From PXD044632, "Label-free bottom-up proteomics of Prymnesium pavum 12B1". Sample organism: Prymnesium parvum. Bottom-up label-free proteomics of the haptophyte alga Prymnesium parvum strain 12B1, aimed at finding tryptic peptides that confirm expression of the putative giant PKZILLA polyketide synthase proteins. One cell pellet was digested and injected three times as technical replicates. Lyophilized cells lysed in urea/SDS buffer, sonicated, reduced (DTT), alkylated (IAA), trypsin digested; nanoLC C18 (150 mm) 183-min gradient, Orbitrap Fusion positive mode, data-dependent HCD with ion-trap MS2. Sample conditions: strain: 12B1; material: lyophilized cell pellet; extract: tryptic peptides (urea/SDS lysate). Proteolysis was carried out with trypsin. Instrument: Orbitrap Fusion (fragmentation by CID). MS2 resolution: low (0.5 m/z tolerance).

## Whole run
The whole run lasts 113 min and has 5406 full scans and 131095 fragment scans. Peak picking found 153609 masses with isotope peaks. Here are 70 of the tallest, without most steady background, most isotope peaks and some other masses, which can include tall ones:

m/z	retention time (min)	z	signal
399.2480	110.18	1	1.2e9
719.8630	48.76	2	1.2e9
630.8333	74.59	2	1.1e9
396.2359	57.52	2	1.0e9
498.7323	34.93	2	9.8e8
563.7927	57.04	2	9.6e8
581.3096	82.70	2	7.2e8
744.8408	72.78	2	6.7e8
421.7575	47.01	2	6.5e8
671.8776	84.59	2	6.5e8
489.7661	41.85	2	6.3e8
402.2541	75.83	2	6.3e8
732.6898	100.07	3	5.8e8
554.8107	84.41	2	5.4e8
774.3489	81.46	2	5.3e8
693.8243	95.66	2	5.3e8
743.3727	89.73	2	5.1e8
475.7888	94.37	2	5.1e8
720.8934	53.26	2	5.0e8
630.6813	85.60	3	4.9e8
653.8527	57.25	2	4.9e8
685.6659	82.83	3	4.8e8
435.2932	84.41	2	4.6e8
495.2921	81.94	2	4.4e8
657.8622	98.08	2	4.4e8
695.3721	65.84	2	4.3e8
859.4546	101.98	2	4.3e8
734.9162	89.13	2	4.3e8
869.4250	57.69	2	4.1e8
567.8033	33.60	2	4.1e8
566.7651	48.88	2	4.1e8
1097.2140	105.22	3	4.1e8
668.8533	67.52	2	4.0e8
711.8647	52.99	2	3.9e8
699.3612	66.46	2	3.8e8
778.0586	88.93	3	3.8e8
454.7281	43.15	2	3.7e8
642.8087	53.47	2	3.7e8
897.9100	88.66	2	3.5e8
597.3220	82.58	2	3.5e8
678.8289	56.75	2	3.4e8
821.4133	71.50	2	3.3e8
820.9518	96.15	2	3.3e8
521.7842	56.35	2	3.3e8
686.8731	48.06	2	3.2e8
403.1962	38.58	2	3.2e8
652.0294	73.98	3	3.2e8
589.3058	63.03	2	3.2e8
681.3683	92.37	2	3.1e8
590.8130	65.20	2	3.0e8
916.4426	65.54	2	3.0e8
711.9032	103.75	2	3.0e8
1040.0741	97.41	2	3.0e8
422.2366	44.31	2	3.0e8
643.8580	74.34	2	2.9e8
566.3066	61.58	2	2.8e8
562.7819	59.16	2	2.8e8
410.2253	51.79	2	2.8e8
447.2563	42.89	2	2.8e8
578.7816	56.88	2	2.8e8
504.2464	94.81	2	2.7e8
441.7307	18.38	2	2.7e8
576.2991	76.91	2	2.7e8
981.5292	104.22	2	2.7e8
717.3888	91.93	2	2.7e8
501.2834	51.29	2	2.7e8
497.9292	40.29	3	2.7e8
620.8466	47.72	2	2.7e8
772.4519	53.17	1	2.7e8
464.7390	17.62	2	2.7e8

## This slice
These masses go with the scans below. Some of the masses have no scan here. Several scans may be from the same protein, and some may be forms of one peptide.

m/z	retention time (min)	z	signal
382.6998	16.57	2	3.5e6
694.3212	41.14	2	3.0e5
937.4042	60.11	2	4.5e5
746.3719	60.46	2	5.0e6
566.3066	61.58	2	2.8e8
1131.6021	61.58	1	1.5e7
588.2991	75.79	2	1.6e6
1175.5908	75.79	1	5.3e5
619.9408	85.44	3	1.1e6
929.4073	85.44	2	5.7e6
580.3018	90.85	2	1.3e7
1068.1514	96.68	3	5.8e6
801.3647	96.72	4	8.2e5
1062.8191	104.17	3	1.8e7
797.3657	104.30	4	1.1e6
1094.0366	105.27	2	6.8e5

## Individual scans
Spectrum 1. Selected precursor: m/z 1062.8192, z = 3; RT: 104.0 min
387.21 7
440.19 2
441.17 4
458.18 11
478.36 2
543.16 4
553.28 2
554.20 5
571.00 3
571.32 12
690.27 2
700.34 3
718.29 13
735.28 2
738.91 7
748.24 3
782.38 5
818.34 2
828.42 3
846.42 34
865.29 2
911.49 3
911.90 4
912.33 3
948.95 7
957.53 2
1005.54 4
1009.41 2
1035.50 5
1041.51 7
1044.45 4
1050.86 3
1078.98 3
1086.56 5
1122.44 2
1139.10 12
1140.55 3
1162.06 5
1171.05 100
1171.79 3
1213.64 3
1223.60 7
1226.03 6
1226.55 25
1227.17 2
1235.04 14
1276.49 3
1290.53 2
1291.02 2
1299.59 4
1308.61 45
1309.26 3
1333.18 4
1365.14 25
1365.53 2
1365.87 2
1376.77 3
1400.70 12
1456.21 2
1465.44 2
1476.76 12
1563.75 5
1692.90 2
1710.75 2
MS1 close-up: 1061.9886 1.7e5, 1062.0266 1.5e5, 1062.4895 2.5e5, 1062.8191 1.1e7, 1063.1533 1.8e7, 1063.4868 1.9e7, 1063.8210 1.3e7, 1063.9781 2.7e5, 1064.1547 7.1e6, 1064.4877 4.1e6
Ranked matches:
  C[Carbamidomethyl]PEALFQPSFLGM[Oxidation]ESPGVHETTYNSIMK	99%
Protein: Actin (AB1Y20_008136, A0AB34JCJ1)
Annotation: y4 = 478.36; y8 = 957.53; y9 = 1086.56; y10 = 1223.60; y13 = 1476.76; y13^2 = 738.91; y14 = 1563.75; y14^2 = 782.38; y15 = 1692.90; y17^2 = 948.95; y18^2 = 1005.54; y19^2 = 1078.98; y21^2 = 1171.05; y22^2 = 1235.04; y23^2 = 1308.61; y24^2 = 1365.14; y25^2 = 1400.70; b3 = 387.21; b4 = 458.18; b5 = 571.32; b6 = 718.29; b7 = 846.42; b11 = 1290.53; b15 = 1710.75; y16-H2O^2 = 911.49; y21-H2O^2 = 1162.06; b4-H2O = 440.19; b5-H2O = 553.28; b6-H2O = 700.34; b7-H2O = 828.42; y22-NH3^2 or y22-H2O^2 = 1226.55

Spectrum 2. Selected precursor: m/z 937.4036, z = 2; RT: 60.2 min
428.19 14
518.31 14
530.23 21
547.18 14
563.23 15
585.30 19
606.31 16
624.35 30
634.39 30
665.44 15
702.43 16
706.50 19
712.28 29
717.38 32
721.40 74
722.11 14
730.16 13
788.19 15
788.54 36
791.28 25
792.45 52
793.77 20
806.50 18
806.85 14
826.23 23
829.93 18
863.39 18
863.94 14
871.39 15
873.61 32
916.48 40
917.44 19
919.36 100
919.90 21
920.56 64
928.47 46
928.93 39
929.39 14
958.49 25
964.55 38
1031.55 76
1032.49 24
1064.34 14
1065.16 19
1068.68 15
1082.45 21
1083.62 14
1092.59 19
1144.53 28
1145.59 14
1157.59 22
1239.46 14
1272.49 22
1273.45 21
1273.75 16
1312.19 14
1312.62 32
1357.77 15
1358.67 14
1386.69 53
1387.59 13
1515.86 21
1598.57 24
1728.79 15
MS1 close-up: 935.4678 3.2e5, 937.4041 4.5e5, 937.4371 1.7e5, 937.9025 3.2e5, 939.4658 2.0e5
Ranked matches:
  DFDQEM[Oxidation]QTAASSSALEK	99%
Protein: Actin (AB1Y20_008136, A0AB34JCJ1)
Annotation: y6 = 634.39; y7 = 721.40; y8 = 792.45; y9 = 863.39; y10 = 964.55; y11 = 1092.59; y15^2 = 806.50; b9 = 1082.45; b15 = 1598.57; y5-NH3 = 530.23; b9-H2O = 1064.34; prec-H2O^2 = 928.47; b9 iso1 = 1083.62

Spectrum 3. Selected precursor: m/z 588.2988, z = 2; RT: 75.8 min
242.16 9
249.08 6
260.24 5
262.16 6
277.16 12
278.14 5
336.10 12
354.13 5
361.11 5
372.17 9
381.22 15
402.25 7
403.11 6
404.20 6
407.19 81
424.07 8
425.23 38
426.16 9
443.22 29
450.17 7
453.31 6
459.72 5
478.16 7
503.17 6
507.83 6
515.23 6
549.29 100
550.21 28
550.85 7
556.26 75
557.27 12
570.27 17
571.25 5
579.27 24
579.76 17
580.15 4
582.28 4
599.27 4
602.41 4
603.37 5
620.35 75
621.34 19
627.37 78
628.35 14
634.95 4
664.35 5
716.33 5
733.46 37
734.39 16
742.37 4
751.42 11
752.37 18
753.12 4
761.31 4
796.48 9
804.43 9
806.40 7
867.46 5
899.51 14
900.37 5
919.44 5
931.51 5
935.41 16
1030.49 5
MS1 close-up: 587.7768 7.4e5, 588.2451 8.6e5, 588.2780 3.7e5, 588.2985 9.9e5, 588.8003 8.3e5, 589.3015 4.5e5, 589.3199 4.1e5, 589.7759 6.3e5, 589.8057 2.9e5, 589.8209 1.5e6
Ranked matches:
  [Formyl]-EITALAPASM[Oxidation]K	85%
Protein: Actin (AB1Y20_008136, A0AB34JCJ1)
Annotation: y3 = 381.22; y5 = 549.29; y6 = 620.35; y7 = 733.46; y8 = 804.43; y9^2 = 453.31; b3 = 372.17; b4 = 443.22; b5 = 556.26; b6 = 627.37; y2-NH3 = 277.16; y6-H2O = 602.41; y6-NH3 = 603.37; y7-NH3 = 716.33; b3-H2O = 354.13; b4-H2O = 425.23; prec-H2O^2 = 579.27; b4-H2O iso1 = 426.16; y5 iso1 = 550.21; b5 iso1 = 557.27; y6 iso1 = 621.34; b6 iso1 = 628.35; y7 iso1 = 734.39

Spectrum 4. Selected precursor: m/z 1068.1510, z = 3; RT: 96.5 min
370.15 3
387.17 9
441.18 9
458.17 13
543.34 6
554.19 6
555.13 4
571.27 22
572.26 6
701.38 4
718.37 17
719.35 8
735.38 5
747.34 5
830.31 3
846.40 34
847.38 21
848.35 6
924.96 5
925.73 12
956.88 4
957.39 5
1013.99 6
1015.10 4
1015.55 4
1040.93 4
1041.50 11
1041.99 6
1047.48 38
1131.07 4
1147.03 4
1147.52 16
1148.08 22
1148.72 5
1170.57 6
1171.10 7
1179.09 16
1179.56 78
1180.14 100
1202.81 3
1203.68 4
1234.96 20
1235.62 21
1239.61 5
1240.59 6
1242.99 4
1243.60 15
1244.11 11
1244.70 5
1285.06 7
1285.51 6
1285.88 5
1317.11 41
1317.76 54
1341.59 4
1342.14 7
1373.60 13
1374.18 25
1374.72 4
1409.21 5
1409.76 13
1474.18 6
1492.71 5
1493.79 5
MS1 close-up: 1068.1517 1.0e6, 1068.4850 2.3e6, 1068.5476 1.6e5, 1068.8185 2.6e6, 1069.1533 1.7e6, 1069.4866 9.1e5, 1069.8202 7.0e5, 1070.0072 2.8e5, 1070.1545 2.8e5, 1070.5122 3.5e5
Against scan 1, the neutral mass is about 16.00 Da heavier. The peaks in common include scan 1's b3, b4, b5, b6 and b7. Moved by the same mass, divided by the ion's charge: scan 1's y10 to 1239.61, y13 to 1492.71, y17^2 to 956.88, y21^2 to 1179.09, y22^2 to 1242.99.
Ranked matches:
  C[Carbamidomethyl]PEALFQPSFLGM[Oxidation]ESPGVHETTYNSIM[Oxidation]K	90%
Protein: Actin (AB1Y20_008136, A0AB34JCJ1)
Annotation: y10 = 1239.61; y13 = 1492.71; y17^2 = 956.88; y21^2 = 1179.09; y22^2 = 1242.99; y24^2 = 1373.60; b3 = 387.17; b4 = 458.17; b5 = 571.27; b6 = 718.37; b7 = 846.40; b4-NH3 = 441.18; b19-H2O^2 = 1041.99; b5 iso1 = 572.26; b6 iso1 = 719.35; b7 iso1 = 847.38; y13 iso1 = 1493.79

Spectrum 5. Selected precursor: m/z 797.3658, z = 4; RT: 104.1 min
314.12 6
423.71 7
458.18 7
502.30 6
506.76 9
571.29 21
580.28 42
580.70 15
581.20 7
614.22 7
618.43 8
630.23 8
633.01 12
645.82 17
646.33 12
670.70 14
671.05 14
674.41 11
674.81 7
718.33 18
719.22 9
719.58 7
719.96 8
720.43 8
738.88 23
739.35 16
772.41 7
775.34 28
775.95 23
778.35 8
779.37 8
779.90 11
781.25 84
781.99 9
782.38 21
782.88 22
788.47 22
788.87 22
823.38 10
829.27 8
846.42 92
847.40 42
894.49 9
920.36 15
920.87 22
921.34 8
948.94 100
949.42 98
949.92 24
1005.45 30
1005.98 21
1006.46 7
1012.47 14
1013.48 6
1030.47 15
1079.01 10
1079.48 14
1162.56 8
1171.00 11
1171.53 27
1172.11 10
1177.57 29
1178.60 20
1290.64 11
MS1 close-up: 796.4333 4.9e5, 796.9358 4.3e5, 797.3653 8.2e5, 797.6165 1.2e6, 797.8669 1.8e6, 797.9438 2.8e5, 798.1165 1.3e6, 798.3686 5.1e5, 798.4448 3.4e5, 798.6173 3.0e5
The same neutral mass as scan 1, in a different charge state and at about the same time. The peaks in common include scan 1's b5, b6, b7, b11, y17^2, y18^2, y19^2 and y21^2.
Ranked matches:
  C[Carbamidomethyl]PEALFQPSFLGM[Oxidation]ESPGVHETTYNSIMK	90%
Protein: Actin (AB1Y20_008136, A0AB34JCJ1)
Annotation: y14^2 = 782.88; y16^2 = 920.87; y16^3 = 614.22; y17^2 = 948.94; y18^2 = 1005.45; y19^2 = 1079.48; y19^3 = 719.96; y21^2 = 1171.53; y21^3 = 781.25; b4 = 458.18; b5 = 571.29; b6 = 718.33; b7 = 846.42; b7^2 = 423.71; b9 = 1030.47; b10 = 1177.57; b11 = 1290.64; b9-H2O = 1012.47; b6 iso1 = 719.22; b7 iso1 = 847.40; b10 iso1 = 1178.60

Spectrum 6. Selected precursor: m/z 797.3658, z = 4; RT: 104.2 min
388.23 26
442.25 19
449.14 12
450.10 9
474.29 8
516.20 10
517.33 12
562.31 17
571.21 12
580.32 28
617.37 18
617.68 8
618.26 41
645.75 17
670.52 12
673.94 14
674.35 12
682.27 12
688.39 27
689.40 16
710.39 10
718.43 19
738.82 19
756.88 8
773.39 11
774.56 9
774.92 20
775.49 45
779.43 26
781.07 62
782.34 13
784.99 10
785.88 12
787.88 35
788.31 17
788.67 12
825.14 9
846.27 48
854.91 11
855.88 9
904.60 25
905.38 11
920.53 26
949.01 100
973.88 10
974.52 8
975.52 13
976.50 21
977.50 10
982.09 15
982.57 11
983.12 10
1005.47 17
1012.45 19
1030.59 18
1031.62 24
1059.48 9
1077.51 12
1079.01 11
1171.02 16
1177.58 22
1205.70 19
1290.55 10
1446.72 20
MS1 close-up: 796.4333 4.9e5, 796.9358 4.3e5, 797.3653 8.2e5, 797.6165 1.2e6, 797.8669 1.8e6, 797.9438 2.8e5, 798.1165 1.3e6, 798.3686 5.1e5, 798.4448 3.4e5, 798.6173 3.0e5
Same precursor as scan 5 and at about the same time. The peaks in common include scan 5's b9, b10, b11, y16^2, y17^2, y18^2, y19^2 and y21^3.
Ranked matches:
  C[Carbamidomethyl]PEALFQPSFLGM[Oxidation]ESPGVHETTYNSIMK	90%
Protein: Actin (AB1Y20_008136, A0AB34JCJ1)
Annotation: y14^2 = 782.34; y16^2 = 920.53; y17^2 = 949.01; y18^2 = 1005.47; y19^2 = 1079.01; y21^2 = 1171.02; y21^3 = 781.07; b5 = 571.21; b6 = 718.43; b7 = 846.27; b9 = 1030.59; b10 = 1177.58; b11 = 1290.55; b16^2 = 904.60; b18^2 = 982.57; y10-H2O = 1205.70; b9-H2O = 1012.45

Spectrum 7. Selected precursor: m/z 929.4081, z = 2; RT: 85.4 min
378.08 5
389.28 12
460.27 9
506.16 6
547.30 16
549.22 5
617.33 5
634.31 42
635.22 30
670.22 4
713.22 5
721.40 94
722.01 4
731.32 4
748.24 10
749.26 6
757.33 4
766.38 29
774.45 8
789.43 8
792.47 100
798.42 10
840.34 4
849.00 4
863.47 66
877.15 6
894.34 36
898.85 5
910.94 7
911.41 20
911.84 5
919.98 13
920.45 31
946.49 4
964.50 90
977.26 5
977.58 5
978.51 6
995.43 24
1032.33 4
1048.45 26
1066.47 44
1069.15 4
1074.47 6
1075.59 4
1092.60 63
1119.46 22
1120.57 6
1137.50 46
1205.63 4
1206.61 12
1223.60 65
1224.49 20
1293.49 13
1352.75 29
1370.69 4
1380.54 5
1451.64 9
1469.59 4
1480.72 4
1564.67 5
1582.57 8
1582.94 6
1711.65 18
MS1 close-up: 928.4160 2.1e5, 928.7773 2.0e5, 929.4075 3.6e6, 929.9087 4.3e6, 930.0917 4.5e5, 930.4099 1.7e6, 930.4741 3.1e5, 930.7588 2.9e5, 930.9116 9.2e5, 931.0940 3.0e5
Compared with scan 2, the neutral mass is about 15.99 Da lighter. Shared peaks include that scan's y6, y7, y8, y9, y10 and y11. Moved by the same mass, divided by the ion's charge: scan 2's b9 to 1066.47, b15 to 1582.57, y15^2 to 798.42.
Ranked matches:
  DFDQEMQTAASSSALEK	99%
Protein: Actin (AB1Y20_008136, A0AB34JCJ1)
Annotation: y3 = 389.28; y4 = 460.27; y5 = 547.30; y6 = 634.31; y7 = 721.40; y8 = 792.47; y9 = 863.47; y10 = 964.50; y11 = 1092.60; y12 = 1223.60; y13 = 1352.75; y14 = 1480.72; y15^2 = 798.42; b3 = 378.08; b4 = 506.16; b5 = 635.22; b6 = 766.38; b7 = 894.34; b8 = 995.43; b9 = 1066.47; b10 = 1137.50; b14 = 1469.59; b15 = 1582.57; b16 = 1711.65; y8-H2O = 774.45; y10-H2O = 946.49; y11-H2O = 1074.47; y12-H2O = 1205.63; y12-NH3 = 1206.61; y15-H2O^2 = 789.43; b6-H2O = 748.24; b8-H2O = 977.26; b8-NH3 = 978.51; b9-H2O = 1048.45; b10-H2O = 1119.46; b12-H2O = 1293.49; b13-H2O = 1380.54; b14-H2O = 1451.64; b15-H2O = 1564.67; prec-H2O^2 = 920.45

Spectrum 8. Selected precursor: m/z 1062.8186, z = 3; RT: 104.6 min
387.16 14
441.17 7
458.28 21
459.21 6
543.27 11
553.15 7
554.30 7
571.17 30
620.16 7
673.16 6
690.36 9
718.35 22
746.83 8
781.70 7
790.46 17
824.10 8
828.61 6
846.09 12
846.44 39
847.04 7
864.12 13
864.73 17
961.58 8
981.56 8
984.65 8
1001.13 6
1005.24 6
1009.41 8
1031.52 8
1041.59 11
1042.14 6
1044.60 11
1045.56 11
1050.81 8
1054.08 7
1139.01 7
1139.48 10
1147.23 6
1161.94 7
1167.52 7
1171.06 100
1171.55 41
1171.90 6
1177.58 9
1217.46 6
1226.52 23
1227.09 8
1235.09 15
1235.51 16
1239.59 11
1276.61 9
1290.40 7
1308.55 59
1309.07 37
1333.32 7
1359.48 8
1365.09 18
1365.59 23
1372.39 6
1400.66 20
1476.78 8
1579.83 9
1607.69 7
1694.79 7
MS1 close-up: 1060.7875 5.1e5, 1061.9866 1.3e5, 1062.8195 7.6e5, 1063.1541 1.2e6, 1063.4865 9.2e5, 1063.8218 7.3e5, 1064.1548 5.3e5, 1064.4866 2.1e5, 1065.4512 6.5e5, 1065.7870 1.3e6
Same neutral mass as scan 5, in a different charge state and at about the same time. A modification may sit on another residue here, which would move the fragments between the two sites. Recurring here: that scan's b4, b5, b6, b7, b10 and y21^2.
Ranked matches:
  C[Carbamidomethyl]PEALFQPSFLGMESPGVHETTYNSIM[Oxidation]K	90%
Protein: Actin (AB1Y20_008136, A0AB34JCJ1)
Annotation: y10 = 1239.59; y13^2 = 746.83; y14 = 1579.83; y14^2 = 790.46; y21^2 = 1171.06; y22^2 = 1235.51; y23^2 = 1308.55; y24^2 = 1365.59; y25^2 = 1400.66; b3 = 387.16; b4 = 458.28; b5 = 571.17; b6 = 718.35; b7 = 846.44; b10 = 1177.58; b14 = 1607.69; b15 = 1694.79; b23^2 = 1290.40; y15-H2O^2 = 846.09; a5 = 543.27; a6 = 690.36; b4 iso1 = 459.21

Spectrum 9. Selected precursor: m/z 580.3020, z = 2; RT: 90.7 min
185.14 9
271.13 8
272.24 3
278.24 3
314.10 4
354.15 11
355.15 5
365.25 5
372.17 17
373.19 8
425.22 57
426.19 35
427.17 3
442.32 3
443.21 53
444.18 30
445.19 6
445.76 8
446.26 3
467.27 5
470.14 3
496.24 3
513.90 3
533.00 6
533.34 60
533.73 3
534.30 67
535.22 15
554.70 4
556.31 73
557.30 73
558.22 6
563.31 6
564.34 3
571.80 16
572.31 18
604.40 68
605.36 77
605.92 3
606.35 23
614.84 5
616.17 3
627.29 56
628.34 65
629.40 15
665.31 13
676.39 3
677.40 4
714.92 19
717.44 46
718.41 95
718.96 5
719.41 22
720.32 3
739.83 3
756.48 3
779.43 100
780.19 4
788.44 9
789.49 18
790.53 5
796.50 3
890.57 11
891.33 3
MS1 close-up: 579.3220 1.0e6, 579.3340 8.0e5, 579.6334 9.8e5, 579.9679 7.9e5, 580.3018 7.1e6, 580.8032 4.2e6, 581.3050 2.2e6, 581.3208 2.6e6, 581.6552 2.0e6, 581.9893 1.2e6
Compared with scan 3, the neutral mass is about 15.99 Da lighter. Shared peaks include scan 3's b3, b4, b5 and b6. Moved by the same mass: scan 3's y3 to 365.25, y5 to 533.34, y6 to 604.40, y7 to 717.44, y8 to 788.44.
Ranked matches:
  [Formyl]-EITALAPASMK	90%
Protein: Actin (AB1Y20_008136, A0AB34JCJ1)
Annotation: y2 = 278.24; y3 = 365.25; y5 = 533.34; y6 = 604.40; y7 = 717.44; y8 = 788.44; b2 = 271.13; b3 = 372.17; b4 = 443.21; b5 = 556.31; b6 = 627.29; b3-H2O = 354.15; b4-H2O = 425.22

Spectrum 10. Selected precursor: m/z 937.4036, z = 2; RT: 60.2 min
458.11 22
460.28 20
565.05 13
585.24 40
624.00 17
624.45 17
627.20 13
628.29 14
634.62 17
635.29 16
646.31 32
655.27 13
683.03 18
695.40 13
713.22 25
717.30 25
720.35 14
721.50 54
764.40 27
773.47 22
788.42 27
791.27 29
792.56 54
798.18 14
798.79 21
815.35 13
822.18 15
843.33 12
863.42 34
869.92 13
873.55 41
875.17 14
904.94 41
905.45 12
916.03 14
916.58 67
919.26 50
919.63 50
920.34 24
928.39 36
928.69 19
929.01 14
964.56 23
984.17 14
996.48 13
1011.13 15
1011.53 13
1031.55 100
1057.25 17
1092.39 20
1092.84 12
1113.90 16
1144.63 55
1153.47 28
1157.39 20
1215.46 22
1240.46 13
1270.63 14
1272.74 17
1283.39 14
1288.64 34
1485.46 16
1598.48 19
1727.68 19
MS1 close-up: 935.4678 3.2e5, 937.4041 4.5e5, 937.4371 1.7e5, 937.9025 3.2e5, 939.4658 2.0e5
Same precursor as scan 2 and at about the same time. The peaks in common include that scan's y6, y7, y8, y9, y10 and y11.
Ranked matches:
  DFDQEM[Oxidation]QTAASSSALEK	99%
Protein: Actin (AB1Y20_008136, A0AB34JCJ1)
Annotation: y4 = 460.28; y6 = 634.62; y7 = 721.50; y8 = 792.56; y9 = 863.42; y10 = 964.56; y11 = 1092.39; b5 = 635.29; b8 = 1011.53; b10 = 1153.47; b11 = 1240.46; b14 = 1485.46; b16 = 1727.68; b6-H2O = 764.40; prec-H2O^2 = 928.39

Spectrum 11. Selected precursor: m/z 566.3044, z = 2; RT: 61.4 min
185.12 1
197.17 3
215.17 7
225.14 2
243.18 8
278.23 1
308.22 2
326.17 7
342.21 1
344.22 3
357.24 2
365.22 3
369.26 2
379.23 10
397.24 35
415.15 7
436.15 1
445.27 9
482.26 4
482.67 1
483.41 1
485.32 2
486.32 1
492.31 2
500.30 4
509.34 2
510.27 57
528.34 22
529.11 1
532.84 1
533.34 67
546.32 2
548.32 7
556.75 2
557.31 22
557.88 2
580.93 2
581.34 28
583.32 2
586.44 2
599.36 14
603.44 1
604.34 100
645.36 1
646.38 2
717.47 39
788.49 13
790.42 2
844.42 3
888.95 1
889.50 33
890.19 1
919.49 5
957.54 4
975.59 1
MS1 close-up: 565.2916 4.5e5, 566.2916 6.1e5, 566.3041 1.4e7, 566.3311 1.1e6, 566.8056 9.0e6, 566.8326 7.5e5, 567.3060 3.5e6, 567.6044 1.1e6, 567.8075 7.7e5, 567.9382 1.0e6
Relative to scan 9, this peptide measures about 28.00 Da lighter. Recurring here: that scan's y2, y3, y5, y6, y7 and y8. Moved by the same mass: that scan's b2 to 243.18, b3 to 344.22, b4 to 415.15, b5 to 528.34, b6 to 599.36.
Ranked matches:
  EITALAPASMK	99%
Protein: Actin (AB1Y20_008136, A0AB34JCJ1)
Annotation: y2 = 278.23; y3 = 365.22; y5 = 533.34; y6 = 604.34; y7 = 717.47; y8 = 788.49; y9 = 889.50; y9^2 = 445.27; b2 = 243.18; b3 = 344.22; b4 = 415.15; b5 = 528.34; b6 = 599.36; b2-H2O = 225.14; b3-H2O = 326.17; b4-H2O = 397.24; b5-H2O = 510.27; b6-H2O = 581.34; a2 = 215.17; a5 = 500.30; a10 = 957.54; prec-H2O^2 = 557.31

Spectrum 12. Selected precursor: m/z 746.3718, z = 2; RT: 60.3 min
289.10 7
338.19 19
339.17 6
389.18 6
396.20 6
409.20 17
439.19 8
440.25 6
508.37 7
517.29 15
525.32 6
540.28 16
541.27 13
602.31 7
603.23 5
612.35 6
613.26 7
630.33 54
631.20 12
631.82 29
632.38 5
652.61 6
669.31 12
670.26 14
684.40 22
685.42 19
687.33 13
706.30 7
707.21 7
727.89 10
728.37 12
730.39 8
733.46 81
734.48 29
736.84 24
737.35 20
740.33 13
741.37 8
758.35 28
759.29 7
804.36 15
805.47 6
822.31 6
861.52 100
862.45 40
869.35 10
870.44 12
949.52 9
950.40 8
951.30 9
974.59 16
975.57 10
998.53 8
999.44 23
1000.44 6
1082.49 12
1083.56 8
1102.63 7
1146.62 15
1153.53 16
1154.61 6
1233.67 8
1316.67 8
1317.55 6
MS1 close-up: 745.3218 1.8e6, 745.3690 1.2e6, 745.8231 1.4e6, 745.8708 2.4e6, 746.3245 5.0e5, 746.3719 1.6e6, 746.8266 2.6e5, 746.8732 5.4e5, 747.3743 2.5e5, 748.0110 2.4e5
Ranked matches: no peptide assigned

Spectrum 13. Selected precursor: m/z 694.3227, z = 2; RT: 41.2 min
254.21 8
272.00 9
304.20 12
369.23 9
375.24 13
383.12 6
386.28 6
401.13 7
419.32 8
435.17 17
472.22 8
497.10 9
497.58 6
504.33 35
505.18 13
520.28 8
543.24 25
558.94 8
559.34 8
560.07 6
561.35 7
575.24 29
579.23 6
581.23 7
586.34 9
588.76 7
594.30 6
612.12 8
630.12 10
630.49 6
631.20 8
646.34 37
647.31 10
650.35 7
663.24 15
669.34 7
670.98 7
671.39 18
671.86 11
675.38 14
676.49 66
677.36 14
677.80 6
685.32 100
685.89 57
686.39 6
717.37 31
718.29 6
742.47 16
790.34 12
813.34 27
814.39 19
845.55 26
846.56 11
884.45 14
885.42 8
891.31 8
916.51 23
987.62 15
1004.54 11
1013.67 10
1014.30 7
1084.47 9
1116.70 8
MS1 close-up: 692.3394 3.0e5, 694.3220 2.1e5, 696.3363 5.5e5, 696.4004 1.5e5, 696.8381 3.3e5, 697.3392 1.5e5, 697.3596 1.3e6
Ranked matches:
  AEAEAAQAAAEAER	99%
Protein: GYF domain-containing protein (AB1Y20_018188, A0AB34JR48)
Annotation: y2 = 304.20; y3 = 375.24; y4 = 504.33; y5 = 575.24; y6 = 646.34; y7 = 717.37; y8 = 845.55; y9 = 916.51; y10 = 987.62; y11 = 1116.70; y11^2 = 558.94; y12^2 = 594.30; b4 = 401.13; b5 = 472.22; b6 = 543.24; b7 = 671.39; b8 = 742.47; b9 = 813.34; b10 = 884.45; b12 = 1084.47; b3-H2O = 254.21; b4-H2O = 383.12; prec-H2O^2 = 685.32; y4 iso1 = 505.18; y6 iso1 = 647.31; y7 iso1 = 718.29; y8 iso1 = 846.56; b10 iso1 = 885.42

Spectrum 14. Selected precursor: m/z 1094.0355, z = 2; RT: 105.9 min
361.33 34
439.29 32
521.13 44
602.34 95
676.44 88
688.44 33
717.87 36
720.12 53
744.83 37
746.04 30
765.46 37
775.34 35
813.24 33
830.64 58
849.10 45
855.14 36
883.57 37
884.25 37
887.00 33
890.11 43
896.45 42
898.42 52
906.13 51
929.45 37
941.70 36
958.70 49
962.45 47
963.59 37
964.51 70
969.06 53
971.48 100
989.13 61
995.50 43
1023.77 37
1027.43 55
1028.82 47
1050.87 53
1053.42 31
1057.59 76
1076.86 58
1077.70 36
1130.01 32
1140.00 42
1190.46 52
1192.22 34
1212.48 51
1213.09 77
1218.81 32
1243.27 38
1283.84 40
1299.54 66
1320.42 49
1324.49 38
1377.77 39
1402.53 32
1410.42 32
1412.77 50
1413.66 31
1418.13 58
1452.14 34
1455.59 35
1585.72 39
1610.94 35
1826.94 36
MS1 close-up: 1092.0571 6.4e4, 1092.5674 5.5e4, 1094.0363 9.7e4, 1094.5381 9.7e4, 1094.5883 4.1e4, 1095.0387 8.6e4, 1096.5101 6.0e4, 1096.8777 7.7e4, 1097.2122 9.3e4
Ranked matches:
  DLYANVVLSGGTTMYAGIADR	99%
Protein: Actin (AB1Y20_008136, A0AB34JCJ1)
Annotation: y3 = 361.33; y6 = 602.34; y7 = 765.46; y8 = 896.45; y12 = 1212.48; y13 = 1299.54; y14 = 1412.77; y16 = 1610.94; y18^2 = 898.42; b6 = 676.44; b7 = 775.34; b12 = 1190.46; b15 = 1585.72; b18 = 1826.94; y14 iso1 = 1413.66

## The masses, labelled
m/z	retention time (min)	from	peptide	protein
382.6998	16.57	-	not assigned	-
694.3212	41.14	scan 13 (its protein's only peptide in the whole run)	AEAEAAQAAAEAER	GYF domain-containing protein (A0AB34JR48) (rests on one peptide)
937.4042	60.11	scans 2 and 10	DFDQEM[Oxidation]QTAASSSALEK	Actin (A0AB34JCJ1)
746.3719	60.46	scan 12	not assigned	-
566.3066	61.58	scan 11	EITALAPASMK	Actin (A0AB34JCJ1)
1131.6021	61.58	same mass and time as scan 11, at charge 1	EITALAPASMK	Actin (A0AB34JCJ1)
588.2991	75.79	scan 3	[Formyl]-EITALAPASM[Oxidation]K	Actin (A0AB34JCJ1)
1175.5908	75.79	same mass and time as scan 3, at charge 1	[Formyl]-EITALAPASM[Oxidation]K	Actin (A0AB34JCJ1)
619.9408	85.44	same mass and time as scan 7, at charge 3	DFDQEMQTAASSSALEK	Actin (A0AB34JCJ1)
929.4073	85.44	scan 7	DFDQEMQTAASSSALEK	Actin (A0AB34JCJ1)
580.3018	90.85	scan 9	[Formyl]-EITALAPASMK	Actin (A0AB34JCJ1)
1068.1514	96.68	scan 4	C[Carbamidomethyl]PEALFQPSFLGM[Oxidation]ESPGVHETTYNSIM[Oxidation]K	Actin (A0AB34JCJ1)
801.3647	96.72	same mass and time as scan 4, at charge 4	C[Carbamidomethyl]PEALFQPSFLGM[Oxidation]ESPGVHETTYNSIM[Oxidation]K	Actin (A0AB34JCJ1)
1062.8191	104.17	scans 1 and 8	C[Carbamidomethyl]PEALFQPSFLGM[Oxidation]ESPGVHETTYNSIMK	Actin (A0AB34JCJ1)
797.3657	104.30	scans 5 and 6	C[Carbamidomethyl]PEALFQPSFLGM[Oxidation]ESPGVHETTYNSIMK	Actin (A0AB34JCJ1)
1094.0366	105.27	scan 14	DLYANVVLSGGTTMYAGIADR	Actin (A0AB34JCJ1)

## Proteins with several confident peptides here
- Scans 1, 2, 3, 4, 5, 6, 7, 8, 9, 10, 11 and 14: 4 peptides of Actin (AB1Y20_008136, A0AB34JCJ1). These scans cover residues 223-239, 258-285, 293-313 and 317-327 of its 376 residues.